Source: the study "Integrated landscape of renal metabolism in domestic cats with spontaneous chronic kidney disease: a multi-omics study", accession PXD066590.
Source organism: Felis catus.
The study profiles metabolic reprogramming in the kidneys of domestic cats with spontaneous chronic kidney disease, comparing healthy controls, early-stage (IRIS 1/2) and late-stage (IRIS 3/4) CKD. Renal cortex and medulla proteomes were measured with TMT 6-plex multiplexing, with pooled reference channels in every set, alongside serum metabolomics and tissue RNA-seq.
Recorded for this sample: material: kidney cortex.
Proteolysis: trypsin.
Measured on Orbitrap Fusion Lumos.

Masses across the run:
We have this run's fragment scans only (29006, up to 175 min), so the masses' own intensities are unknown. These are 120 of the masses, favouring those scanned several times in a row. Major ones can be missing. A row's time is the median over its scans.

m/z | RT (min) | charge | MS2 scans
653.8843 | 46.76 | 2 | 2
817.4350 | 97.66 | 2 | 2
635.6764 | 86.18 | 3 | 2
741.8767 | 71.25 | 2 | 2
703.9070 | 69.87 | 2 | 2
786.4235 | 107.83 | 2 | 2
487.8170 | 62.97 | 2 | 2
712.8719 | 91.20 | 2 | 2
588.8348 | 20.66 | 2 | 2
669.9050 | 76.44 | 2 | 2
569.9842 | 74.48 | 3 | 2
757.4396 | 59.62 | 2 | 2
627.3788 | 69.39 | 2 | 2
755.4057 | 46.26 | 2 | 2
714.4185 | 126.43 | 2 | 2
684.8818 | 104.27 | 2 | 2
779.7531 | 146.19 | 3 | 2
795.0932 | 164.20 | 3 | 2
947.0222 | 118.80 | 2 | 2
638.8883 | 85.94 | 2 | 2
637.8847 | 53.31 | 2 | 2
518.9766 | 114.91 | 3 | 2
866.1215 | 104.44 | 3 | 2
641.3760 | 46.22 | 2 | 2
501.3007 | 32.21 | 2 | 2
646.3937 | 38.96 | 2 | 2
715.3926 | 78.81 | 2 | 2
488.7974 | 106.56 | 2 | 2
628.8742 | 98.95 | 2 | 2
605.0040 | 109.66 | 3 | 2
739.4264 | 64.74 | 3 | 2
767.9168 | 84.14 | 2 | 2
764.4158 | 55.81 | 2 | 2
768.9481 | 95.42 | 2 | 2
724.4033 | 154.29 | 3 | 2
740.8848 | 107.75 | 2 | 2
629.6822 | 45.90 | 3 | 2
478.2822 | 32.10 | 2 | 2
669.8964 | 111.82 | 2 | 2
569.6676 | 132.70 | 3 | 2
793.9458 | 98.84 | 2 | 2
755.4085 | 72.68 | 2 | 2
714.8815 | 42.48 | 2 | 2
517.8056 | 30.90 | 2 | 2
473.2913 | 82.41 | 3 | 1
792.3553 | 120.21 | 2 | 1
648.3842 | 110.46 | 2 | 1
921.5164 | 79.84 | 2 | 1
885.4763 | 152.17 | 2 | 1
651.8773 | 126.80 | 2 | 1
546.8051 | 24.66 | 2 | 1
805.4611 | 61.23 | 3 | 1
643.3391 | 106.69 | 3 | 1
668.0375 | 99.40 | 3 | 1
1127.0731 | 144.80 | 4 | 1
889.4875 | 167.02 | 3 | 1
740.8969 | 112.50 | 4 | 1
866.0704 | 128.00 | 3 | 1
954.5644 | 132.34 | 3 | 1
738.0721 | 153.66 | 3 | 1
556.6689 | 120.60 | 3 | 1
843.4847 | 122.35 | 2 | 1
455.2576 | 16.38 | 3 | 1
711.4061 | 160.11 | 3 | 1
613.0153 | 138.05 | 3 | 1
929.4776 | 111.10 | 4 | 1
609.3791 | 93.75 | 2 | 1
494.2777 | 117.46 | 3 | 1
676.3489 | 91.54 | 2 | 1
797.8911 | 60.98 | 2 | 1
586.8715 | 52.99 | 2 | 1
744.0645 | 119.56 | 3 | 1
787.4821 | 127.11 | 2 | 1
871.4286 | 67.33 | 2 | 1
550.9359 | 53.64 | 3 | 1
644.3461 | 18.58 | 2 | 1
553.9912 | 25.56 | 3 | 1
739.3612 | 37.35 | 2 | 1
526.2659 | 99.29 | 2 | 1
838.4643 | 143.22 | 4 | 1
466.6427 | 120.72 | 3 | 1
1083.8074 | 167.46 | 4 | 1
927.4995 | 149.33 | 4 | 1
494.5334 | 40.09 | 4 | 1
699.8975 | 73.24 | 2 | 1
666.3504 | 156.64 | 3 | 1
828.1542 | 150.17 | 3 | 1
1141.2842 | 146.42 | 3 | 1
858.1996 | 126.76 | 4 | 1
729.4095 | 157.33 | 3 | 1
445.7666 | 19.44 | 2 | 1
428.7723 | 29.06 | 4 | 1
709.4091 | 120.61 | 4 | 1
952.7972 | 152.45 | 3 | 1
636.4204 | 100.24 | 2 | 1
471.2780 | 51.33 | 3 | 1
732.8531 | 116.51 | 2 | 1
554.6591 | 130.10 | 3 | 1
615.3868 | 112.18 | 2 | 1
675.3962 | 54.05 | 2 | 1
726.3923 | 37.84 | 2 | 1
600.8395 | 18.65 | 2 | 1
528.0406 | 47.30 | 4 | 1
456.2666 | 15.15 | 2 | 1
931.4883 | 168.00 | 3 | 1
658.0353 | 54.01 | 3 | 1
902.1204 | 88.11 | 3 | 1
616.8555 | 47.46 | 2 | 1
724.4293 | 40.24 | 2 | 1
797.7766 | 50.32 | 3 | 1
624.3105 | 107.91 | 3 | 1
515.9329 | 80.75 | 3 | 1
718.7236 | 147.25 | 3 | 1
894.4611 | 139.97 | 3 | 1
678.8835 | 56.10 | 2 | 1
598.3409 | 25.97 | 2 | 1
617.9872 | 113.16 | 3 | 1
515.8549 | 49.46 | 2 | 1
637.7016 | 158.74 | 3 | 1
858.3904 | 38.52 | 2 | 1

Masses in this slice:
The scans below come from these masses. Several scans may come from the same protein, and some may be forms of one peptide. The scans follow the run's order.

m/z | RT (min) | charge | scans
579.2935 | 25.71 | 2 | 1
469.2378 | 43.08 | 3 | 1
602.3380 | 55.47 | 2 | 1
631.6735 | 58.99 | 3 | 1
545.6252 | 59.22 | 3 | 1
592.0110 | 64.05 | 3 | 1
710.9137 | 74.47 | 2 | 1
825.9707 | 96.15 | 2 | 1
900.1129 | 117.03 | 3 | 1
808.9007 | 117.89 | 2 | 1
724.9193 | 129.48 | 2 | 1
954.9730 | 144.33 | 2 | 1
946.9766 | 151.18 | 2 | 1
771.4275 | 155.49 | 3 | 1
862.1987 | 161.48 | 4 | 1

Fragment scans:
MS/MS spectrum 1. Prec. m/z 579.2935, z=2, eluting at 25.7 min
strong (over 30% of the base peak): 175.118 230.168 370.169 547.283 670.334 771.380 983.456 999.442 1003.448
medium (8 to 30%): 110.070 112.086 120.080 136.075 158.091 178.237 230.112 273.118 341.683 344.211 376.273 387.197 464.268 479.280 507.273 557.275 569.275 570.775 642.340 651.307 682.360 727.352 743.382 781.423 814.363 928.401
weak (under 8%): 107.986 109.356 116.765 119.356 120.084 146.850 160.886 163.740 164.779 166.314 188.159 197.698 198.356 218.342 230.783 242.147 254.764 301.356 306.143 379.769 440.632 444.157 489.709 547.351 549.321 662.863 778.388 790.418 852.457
Rank 1: [+229.1629]-NYYTPDR (prob. 95%)
Ions assigned:
imm. R-NH3 112.086
imm. Y 136.075
y1-NH3 158.091
y1 175.118
whole tag 230.168
y2-NH3 273.118
b1 344.211
y3-NH3 370.169
y3 387.197
a2 479.280
b2 507.273
p-NH3 2+ 570.775
a3 642.340
y5 651.307
b3 670.334
a4 743.382
b4 771.380
y6 814.363
b6 983.456

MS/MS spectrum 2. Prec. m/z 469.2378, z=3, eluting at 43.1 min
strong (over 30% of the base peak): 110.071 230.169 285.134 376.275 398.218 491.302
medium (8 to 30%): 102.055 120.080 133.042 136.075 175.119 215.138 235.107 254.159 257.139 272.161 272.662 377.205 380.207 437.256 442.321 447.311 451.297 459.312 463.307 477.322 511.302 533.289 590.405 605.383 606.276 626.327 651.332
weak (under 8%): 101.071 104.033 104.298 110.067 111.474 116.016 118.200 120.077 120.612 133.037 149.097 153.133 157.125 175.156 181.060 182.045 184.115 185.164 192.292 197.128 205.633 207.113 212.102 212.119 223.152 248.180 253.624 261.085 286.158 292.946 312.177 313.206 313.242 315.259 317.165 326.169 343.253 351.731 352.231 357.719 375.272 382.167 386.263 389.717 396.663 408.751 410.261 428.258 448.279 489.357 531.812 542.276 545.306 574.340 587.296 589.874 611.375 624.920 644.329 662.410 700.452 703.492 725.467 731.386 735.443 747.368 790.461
Rank 1: HFILDEC[+57.0215]DK[+229.1629] (prob. 99%)
Ions assigned:
imm. E 102.055
imm. H 110.071
imm. F 120.080
imm. C(cam) 133.042
whole tag 230.169
a2 257.139
b2 285.134
y3-H2O 2+ 317.165
y3 2+ 326.169
y1 376.275
b3-H2O 380.207
b3 398.218
y2 491.302
b4 511.302
b5 626.327
y3 651.332

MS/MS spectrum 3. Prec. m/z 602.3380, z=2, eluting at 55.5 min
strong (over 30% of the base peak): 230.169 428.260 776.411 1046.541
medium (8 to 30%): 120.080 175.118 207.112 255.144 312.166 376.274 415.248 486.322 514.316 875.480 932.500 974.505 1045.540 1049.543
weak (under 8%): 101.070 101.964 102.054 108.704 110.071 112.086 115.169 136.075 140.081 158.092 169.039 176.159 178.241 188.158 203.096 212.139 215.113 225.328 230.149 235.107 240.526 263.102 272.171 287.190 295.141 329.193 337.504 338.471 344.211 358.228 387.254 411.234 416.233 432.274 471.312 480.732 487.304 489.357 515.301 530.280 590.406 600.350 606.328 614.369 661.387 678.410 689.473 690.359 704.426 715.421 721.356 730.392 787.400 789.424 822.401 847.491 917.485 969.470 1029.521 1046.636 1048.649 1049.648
Rank 1: [+229.1629]-GPSFASVGPR (prob. 99%)
Ions assigned:
imm. R-NH3 112.086
imm. F 120.080
y1-NH3 158.092
y1 175.118
internal SF-CO 207.112
whole tag 230.169
internal SF 235.107
y2-NH3 255.144
y2 272.171
b1 287.190
y3-NH3 312.166
y3 329.193
y4-NH3 411.234
y4 428.260
b6 776.411
b7 875.480
y9 917.485
b8 932.500

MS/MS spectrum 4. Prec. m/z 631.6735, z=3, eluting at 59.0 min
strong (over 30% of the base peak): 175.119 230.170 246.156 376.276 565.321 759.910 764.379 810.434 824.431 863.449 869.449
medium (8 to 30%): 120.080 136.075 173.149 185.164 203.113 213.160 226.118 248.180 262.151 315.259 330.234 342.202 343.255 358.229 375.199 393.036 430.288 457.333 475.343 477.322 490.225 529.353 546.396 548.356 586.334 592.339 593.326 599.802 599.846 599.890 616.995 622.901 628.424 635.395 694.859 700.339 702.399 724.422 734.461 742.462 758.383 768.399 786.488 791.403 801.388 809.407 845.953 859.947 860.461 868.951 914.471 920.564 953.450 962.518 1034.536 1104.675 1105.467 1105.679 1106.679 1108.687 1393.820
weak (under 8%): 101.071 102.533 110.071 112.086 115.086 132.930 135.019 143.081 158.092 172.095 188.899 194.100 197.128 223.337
Rank 1: [+229.1629]-QFSGDVVLTARDEAR (prob. 99%)
Ions assigned:
imm. Q 101.071
imm. R-NH3 112.086
imm. F 120.080
y1-NH3 158.092
y1 175.119
internal VL-CO 185.164
internal VL 213.160
whole tag 230.170
y2 246.156
a1 330.234
b1 358.229
y3 375.199
y4 490.225
y10 2+ 565.321
b3 592.339
y13 2+ 694.859
y6-NH3 700.339
b11 2+ 702.399
b12 2+ 759.910
b5 764.379
y14 2+ 768.399
y7-NH3 801.388
b13 2+ 824.431
b14 2+ 859.947
b6 863.449
y8-NH3 914.471
b7 962.518

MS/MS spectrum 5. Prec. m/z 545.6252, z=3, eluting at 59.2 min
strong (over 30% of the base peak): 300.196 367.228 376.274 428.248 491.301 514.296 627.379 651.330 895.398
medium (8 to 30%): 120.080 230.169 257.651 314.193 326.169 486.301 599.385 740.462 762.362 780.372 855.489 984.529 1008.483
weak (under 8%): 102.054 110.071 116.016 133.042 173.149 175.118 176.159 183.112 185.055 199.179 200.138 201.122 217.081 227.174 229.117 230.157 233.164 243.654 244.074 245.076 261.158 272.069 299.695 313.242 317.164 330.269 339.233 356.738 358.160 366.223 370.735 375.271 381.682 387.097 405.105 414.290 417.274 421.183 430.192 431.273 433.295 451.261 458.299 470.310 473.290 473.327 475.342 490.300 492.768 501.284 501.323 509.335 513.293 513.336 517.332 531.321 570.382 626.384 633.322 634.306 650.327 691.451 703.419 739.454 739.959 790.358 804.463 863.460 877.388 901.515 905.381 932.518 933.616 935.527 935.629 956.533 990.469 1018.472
Relative to scan 2, the neutral mass is about 229.16 Da heavier. Recurring here: that scan's y1, y2, y3 and y3 2+. Moved by the same mass: that scan's b2 to 514.296, b3 to 627.379, b4 to 740.462, b5 to 855.489.
Rank 1: [+229.1629]-HFILDEC[+57.0215]DK[+229.1629] (prob. 99%)
Ions assigned:
imm. E 102.054
imm. H 110.071
imm. F 120.080
imm. C(cam) 133.042
internal IL-CO 199.179
internal LD-CO 201.122
internal DE-CO 217.081
internal IL 227.174
internal LD 229.117
whole tag 230.169
internal FI-CO 233.164
internal DE 245.076
b2 2+ 257.651
internal FI 261.158
b3 2+ 314.193
y3-H2O 2+ 317.164
y3 2+ 326.169
a1 339.233
internal LDE 358.160
b1 367.228
b4 2+ 370.735
y1 376.274
y4-H2O 2+ 381.682
internal DEC[+57.0215]-H2O 387.097
internal DEC[+57.0215] 405.105
b5 2+ 428.248
y2-H2O 473.290
a2 486.301
y2 491.301
b6 2+ 492.768
b2 514.296
a3 599.385
b3 627.379
y3-H2O 633.322
y3-NH3 634.306
y3 651.330
b4 740.462
y4-H2O 762.362
y4 780.372
b5 855.489
y5-H2O 877.388
y5 895.398
a6 956.533
b6 984.529
y6-H2O 990.469
y6 1008.483

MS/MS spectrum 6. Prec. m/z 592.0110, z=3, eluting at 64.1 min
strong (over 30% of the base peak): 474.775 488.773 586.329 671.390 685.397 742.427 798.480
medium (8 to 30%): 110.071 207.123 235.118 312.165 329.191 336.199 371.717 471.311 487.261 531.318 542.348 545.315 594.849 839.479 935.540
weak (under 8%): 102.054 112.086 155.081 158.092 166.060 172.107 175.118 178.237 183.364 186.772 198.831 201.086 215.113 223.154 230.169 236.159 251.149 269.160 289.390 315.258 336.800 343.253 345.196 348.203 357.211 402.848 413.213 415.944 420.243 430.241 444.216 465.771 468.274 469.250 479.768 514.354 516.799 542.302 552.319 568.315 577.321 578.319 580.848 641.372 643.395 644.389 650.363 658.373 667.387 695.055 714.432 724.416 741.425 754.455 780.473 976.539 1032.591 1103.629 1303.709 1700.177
Rank 1: [+229.1629]-LQAEAPHIVVGTPGR (prob. 99%)
Ions assigned:
imm. E 102.054
imm. H 110.071
imm. R-NH3 112.086
internal PG 155.081
y1-NH3 158.092
y1 175.118
internal AE 201.086
internal PH-CO 207.123
y2-NH3 215.113
internal HI-CO 223.154
whole tag 230.169
internal PH 235.118
internal HI 251.149
y3-NH3 312.165
a1 315.258
y3 329.191
b1 343.253
internal PHI 348.203
internal VVGT 357.211
y4-NH3 413.213
y4 430.241
y9 2+ 468.274
y5-H2O 469.250
b2 471.311
b7-H2O 2+ 479.768
y5 487.261
b7 2+ 488.773
a3 514.354
y10 2+ 516.799
b3 542.348
b8 2+ 545.315
y11 2+ 552.319
y6-H2O 568.315
y6 586.329
b9 2+ 594.849
a4 643.395
b10 2+ 644.389
y7-H2O 667.387
b4 671.390
y7 685.397
a5 714.432
b5-H2O 724.416
b5 742.427
y8-H2O 780.473
y8 798.480
b6 839.479
y9 935.540
b7 976.539
y10 1032.591
y11 1103.629
y13 1303.709

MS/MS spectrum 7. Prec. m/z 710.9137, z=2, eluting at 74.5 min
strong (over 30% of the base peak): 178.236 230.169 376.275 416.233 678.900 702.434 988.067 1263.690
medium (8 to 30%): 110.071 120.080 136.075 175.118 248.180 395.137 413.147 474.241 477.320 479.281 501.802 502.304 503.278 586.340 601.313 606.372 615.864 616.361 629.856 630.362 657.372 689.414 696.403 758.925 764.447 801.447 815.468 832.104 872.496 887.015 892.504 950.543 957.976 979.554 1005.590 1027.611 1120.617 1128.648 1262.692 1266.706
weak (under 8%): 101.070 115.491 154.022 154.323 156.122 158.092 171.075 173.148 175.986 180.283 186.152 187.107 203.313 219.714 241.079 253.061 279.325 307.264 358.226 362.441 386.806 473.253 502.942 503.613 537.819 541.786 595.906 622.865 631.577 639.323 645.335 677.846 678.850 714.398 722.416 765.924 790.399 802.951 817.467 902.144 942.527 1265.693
Rank 1: [+229.1629]-ADIGAPSGFK[+229.1629] (prob. 90%)
Ions assigned:
imm. F 120.080
whole tag 230.169
y1 376.275
b2 416.233
b4 586.340
b5 657.372
y5 764.447
y6-H2O 817.467
y7 892.504
y8 1005.590
y9 1120.617

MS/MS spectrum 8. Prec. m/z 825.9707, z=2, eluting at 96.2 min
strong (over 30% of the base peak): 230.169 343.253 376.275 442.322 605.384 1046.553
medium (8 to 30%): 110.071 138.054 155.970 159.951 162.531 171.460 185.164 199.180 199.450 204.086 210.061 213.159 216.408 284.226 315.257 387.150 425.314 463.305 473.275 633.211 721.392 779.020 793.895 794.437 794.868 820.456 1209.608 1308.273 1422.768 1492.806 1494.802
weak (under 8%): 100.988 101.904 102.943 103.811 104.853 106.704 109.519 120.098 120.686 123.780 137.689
Rank 1: [+229.1629]-LVYPEVEESK[+229.1629] (prob. 99%)
Ions assigned:
whole tag 230.169
a1 315.257
b1 343.253
y1 376.275
b2 442.322
y2 463.305
b3 605.384
y4 721.392
y5 820.456
y7 1046.553
y8 1209.608

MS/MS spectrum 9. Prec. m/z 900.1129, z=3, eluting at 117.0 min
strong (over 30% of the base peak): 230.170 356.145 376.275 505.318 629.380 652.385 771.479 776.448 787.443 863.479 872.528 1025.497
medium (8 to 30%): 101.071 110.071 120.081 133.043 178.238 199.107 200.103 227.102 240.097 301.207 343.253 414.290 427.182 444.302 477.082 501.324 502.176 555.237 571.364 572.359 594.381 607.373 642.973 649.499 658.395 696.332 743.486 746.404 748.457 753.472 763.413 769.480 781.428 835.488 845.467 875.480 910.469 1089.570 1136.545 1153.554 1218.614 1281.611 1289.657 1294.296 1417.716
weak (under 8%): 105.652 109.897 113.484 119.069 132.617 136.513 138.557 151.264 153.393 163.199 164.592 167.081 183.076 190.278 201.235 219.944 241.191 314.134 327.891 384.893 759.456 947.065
Rank 1: [+229.1629]-ALSAGFSPEEAQQQDEEFEK[+229.1629] (prob. 99%)
Ions assigned:
imm. Q 101.071
imm. F 120.081
internal PE-CO 199.107
internal AQ 200.103
internal PE 227.102
whole tag 230.170
b1 301.207
internal SPE 314.134
internal PEE 356.145
y1 376.275
b2 414.290
internal PEEA 427.182
b3 501.324
internal QDEE 502.176
y2 505.318
internal PEEAQ 555.237
b4 572.359
b5 629.380
y3 652.385
y9-H2O 2+ 696.332
a6 748.457
y4-H2O 763.413
b6 776.448
y4 781.428
a7 835.488
b7-H2O 845.467
b7 863.479
y5 910.469
y6 1025.497
b9 1089.570
y7 1153.554
b10 1218.614
y8 1281.611
b11 1289.657
b12 1417.716

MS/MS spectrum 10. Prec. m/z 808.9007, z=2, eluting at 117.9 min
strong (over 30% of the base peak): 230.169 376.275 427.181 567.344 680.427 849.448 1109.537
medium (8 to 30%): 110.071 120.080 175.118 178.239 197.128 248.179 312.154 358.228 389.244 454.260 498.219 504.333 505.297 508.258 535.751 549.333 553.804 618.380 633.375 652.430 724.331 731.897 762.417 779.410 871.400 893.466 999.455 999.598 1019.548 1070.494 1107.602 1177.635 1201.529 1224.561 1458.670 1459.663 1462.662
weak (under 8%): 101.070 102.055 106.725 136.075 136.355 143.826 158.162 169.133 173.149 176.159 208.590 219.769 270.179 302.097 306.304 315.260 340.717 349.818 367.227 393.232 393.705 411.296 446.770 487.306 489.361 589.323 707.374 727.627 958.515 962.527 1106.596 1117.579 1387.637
Rank 1: [+229.1629]-YDSEFQAMLQR (prob. 99%)
Ions assigned:
imm. Q 101.070
imm. E 102.055
imm. F 120.080
imm. Y 136.075
y1 175.118
whole tag 230.169
b1 393.232
b2 508.258
b4 724.331
b5 871.400
y7 893.466
b6 999.455
b7 1070.494
y9 1109.537
b8 1201.529
y10 1224.561

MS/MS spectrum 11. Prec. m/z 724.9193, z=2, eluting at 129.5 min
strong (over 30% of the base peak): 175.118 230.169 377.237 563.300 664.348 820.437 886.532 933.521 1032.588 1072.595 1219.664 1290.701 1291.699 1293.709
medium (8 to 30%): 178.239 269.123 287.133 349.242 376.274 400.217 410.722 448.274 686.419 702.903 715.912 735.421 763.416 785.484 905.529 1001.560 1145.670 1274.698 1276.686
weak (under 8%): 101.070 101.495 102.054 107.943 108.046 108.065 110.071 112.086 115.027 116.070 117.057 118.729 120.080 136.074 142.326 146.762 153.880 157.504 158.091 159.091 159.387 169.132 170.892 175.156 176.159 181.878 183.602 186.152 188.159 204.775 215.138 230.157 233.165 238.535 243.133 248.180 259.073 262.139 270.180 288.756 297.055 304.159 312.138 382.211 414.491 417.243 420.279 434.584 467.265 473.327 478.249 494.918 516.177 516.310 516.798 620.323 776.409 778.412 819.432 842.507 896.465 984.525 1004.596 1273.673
Rank 1: [+229.1629]-FADTVGLVIER (prob. 99%)
Ions assigned:
imm. E 102.054
imm. R-NH3 112.086
imm. F 120.080
y1-NH3 158.091
y1 175.118
internal IE-CO 215.138
whole tag 230.169
internal IE 243.133
internal VGL 270.180
y2-NH3 287.133
y2 304.159
a1 349.242
b1 377.237
y3-NH3 400.217
y3 417.243
a2 420.279
b2 448.274
y4 516.310
b3 563.300
b4 664.348
y6 686.419
p-H2O 2+ 715.912
a5 735.421
b5 763.416
y7 785.484
b6 820.437
y8 886.532
a7 905.529
b7 933.521
y9-NH3 984.525
y9 1001.560
a8 1004.596
b8 1032.588
y10 1072.595
b9 1145.670

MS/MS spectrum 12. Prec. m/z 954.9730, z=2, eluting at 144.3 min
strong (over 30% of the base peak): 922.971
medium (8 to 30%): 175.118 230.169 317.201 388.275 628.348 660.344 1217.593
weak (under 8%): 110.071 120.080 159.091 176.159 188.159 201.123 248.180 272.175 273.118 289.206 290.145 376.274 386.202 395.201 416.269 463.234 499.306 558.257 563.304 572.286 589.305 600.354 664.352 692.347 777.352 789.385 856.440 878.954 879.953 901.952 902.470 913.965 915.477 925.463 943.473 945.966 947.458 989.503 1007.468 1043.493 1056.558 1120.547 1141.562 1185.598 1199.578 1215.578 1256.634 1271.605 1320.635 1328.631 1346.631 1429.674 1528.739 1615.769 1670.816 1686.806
Rank 1: [+229.1629]-SVM[+15.9949]EPMSLEAWLDR (prob. 99%)
Ions assigned:
imm. W 159.091
y1 175.118
whole tag 230.169
y2-NH3 273.118
a1 289.206
y2 290.145
b1 317.201
y3-NH3 386.202
a2 388.275
b2 416.269
b3-CH4SO 499.306
internal PMSLE 558.257
b3 563.304
y4-NH3 572.286
y4 589.305
b4-CH4SO 628.348
y5 660.344
a4 664.352
b4 692.347
y6 789.385
b6-CH4SO 856.440
y7 902.470
p-CH4SO 2+ 922.971
b7-CH4SO 943.473
p-H2O 2+ 945.966
y8 989.503
b7 1007.468
b8-CH4SO 1056.558
b8 1120.547
b9-CH4SO 1185.598
y10-H2O 1199.578
y10 1217.593
b10-CH4SO 1256.634
b10 1320.635
y11-H2O 1328.631
y11 1346.631
y12-CH4SO 1429.674
y13-CH4SO 1528.739
b13-CH4SO 1670.816

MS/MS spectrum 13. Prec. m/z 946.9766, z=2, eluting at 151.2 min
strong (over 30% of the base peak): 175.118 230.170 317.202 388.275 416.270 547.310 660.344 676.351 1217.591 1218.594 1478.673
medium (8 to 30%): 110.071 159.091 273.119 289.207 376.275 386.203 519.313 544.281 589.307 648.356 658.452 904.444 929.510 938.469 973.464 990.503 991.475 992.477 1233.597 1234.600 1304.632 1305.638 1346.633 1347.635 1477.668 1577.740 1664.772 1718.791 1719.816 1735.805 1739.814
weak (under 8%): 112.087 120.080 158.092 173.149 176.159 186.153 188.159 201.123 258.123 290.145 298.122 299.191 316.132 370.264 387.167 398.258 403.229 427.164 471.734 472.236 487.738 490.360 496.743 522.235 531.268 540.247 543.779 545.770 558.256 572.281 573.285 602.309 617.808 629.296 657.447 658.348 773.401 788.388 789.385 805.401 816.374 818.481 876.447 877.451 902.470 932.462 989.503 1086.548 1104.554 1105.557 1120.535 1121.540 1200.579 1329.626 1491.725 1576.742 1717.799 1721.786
Compared with scan 12, this peptide measures about 15.99 Da lighter. The peaks in common include that scan's y2, y4, y5, y6, y7, y8, y10 and y11. Shifted by that mass: scan 12's b3 to 547.310, b4 to 676.351, b7 to 991.475, b8 to 1104.554, b10 to 1304.632.
Rank 1: [+229.1629]-SVMEPMSLEAWLDR (prob. 99%)
Ions assigned:
imm. R-NH3 112.087
y1-NH3 158.092
imm. W 159.091
y1 175.118
internal SL 201.123
whole tag 230.170
internal AW 258.123
y2-NH3 273.119
a1 289.207
y2 290.145
internal PMS-H2O 298.122
internal PMS 316.132
b1 317.202
y3-NH3 386.203
internal EAW 387.167
a2 388.275
b2-H2O 398.258
y3 403.229
b2 416.270
a3 519.313
b3 547.310
internal PMSLE 558.256
y4-NH3 572.281
y4 589.307
internal PMSLEA 629.296
a4 648.356
b4-H2O 658.348
y5 660.344
b4 676.351
b5 773.401
y6 789.385
a6 876.447
y7 902.470
b6 904.444
p-NH3 2+ 938.469
b7-H2O 973.464
y8 989.503
b7 991.475
b7 isotope 992.477
b8-H2O 1086.548
b8 1104.554
y9 1120.535
y10-NH3 1200.579
y10 1217.591
b9 1233.597
b9 isotope 1234.600
b10 1304.632
y11 1346.633
y12 1477.668
y13 1576.742

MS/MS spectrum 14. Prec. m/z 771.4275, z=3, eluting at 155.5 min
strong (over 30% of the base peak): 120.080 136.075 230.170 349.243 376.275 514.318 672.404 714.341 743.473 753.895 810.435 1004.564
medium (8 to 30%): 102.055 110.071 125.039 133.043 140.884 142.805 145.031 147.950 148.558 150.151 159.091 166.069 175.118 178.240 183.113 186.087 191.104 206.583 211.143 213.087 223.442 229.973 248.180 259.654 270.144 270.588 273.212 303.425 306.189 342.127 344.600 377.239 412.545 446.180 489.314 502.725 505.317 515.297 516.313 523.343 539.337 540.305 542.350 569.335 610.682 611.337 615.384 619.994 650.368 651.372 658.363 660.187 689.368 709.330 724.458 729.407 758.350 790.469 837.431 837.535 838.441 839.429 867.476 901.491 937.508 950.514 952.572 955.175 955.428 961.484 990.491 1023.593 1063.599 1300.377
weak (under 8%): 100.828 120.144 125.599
Rank 1: [+229.1629]-GVQPLLDAVTVYLPSPEER (prob. 90%)
Ions assigned:
imm. E 102.055
imm. Y 136.075
y1 175.118
whole tag 230.170
b3 514.318
y6 714.341
b5 724.458
b6 837.535
b7 952.572
y8 990.491
b8 1023.593

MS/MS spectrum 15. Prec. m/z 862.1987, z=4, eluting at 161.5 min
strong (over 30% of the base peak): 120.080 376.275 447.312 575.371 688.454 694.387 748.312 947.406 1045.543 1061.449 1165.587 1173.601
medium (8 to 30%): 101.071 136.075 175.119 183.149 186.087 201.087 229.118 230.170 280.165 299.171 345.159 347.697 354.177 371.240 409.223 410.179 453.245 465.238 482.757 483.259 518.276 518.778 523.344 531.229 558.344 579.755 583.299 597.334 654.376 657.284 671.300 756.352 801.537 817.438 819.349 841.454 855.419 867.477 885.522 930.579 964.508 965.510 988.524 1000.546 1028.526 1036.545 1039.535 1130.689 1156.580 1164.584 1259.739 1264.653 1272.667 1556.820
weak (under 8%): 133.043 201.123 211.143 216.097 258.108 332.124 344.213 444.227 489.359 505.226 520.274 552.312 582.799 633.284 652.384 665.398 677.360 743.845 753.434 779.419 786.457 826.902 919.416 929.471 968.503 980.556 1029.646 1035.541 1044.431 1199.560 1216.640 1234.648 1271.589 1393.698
Rank 1: [+229.1629]-C[+57.0215]DQDAQNPLSAGLQGASLMETVELLQAK[+229.1629] (prob. 99%)
Ions assigned:
imm. Q 101.071
imm. C(cam) 133.043
internal SAG 216.097
whole tag 230.170
internal GLQ 299.171
y1 376.275
y2 447.312
internal QNPL 453.245
b2 505.226
y3-NH3 558.344
y3 575.371
b3 633.284
y4 688.454
b4 748.312
y5 801.537
b5 819.349
a6 919.416
y6 930.579
b6 947.406
y16 2+ 980.556
y17-NH3 2+ 1000.546
y7 1029.646
b7-NH3 1044.431
b7 1061.449
y8 1130.689
y9 1259.739
b9 1271.589

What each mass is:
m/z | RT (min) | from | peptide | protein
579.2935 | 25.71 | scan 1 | [+229.1629]-NYYTPDR | PMPCA
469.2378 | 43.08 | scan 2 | HFILDEC[+57.0215]DK[+229.1629] | DDX39B
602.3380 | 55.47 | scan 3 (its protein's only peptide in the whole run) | [+229.1629]-GPSFASVGPR | ZNF550 (rests on one peptide)
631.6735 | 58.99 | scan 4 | [+229.1629]-QFSGDVVLTARDEAR | Carbonyl reductase 1 (A0ABI8AGE4)
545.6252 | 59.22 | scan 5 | [+229.1629]-HFILDEC[+57.0215]DK[+229.1629] | DDX39B
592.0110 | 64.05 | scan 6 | [+229.1629]-LQAEAPHIVVGTPGR | EIF4A2
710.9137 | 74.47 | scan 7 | [+229.1629]-ADIGAPSGFK[+229.1629] | WAS
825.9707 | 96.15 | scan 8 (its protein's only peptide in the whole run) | [+229.1629]-LVYPEVEESK[+229.1629] | SLC28A1 (rests on one peptide)
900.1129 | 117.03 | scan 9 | [+229.1629]-ALSAGFSPEEAQQQDEEFEK[+229.1629] | TNKS1BP1
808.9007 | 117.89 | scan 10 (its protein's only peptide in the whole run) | [+229.1629]-YDSEFQAMLQR | BAK1 (rests on one peptide)
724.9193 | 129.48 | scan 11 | [+229.1629]-FADTVGLVIER | HAAO
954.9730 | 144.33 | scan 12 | [+229.1629]-SVM[+15.9949]EPMSLEAWLDR | HAAO
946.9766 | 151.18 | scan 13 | [+229.1629]-SVMEPMSLEAWLDR | HAAO
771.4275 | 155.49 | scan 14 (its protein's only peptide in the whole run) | [+229.1629]-GVQPLLDAVTVYLPSPEER | GFM2 (rests on one peptide)
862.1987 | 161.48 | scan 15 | [+229.1629]-C[+57.0215]DQDAQNPLSAGLQGASLMETVELLQAK[+229.1629] | DCTN2

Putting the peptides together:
- Scans 11, 12 and 13: 2 peptides of 3-hydroxyanthranilate 3,4-dioxygenase (HAAO, A0ABI7XLV2). These scans cover residues 96-106 and 176-189 of its 261 residues.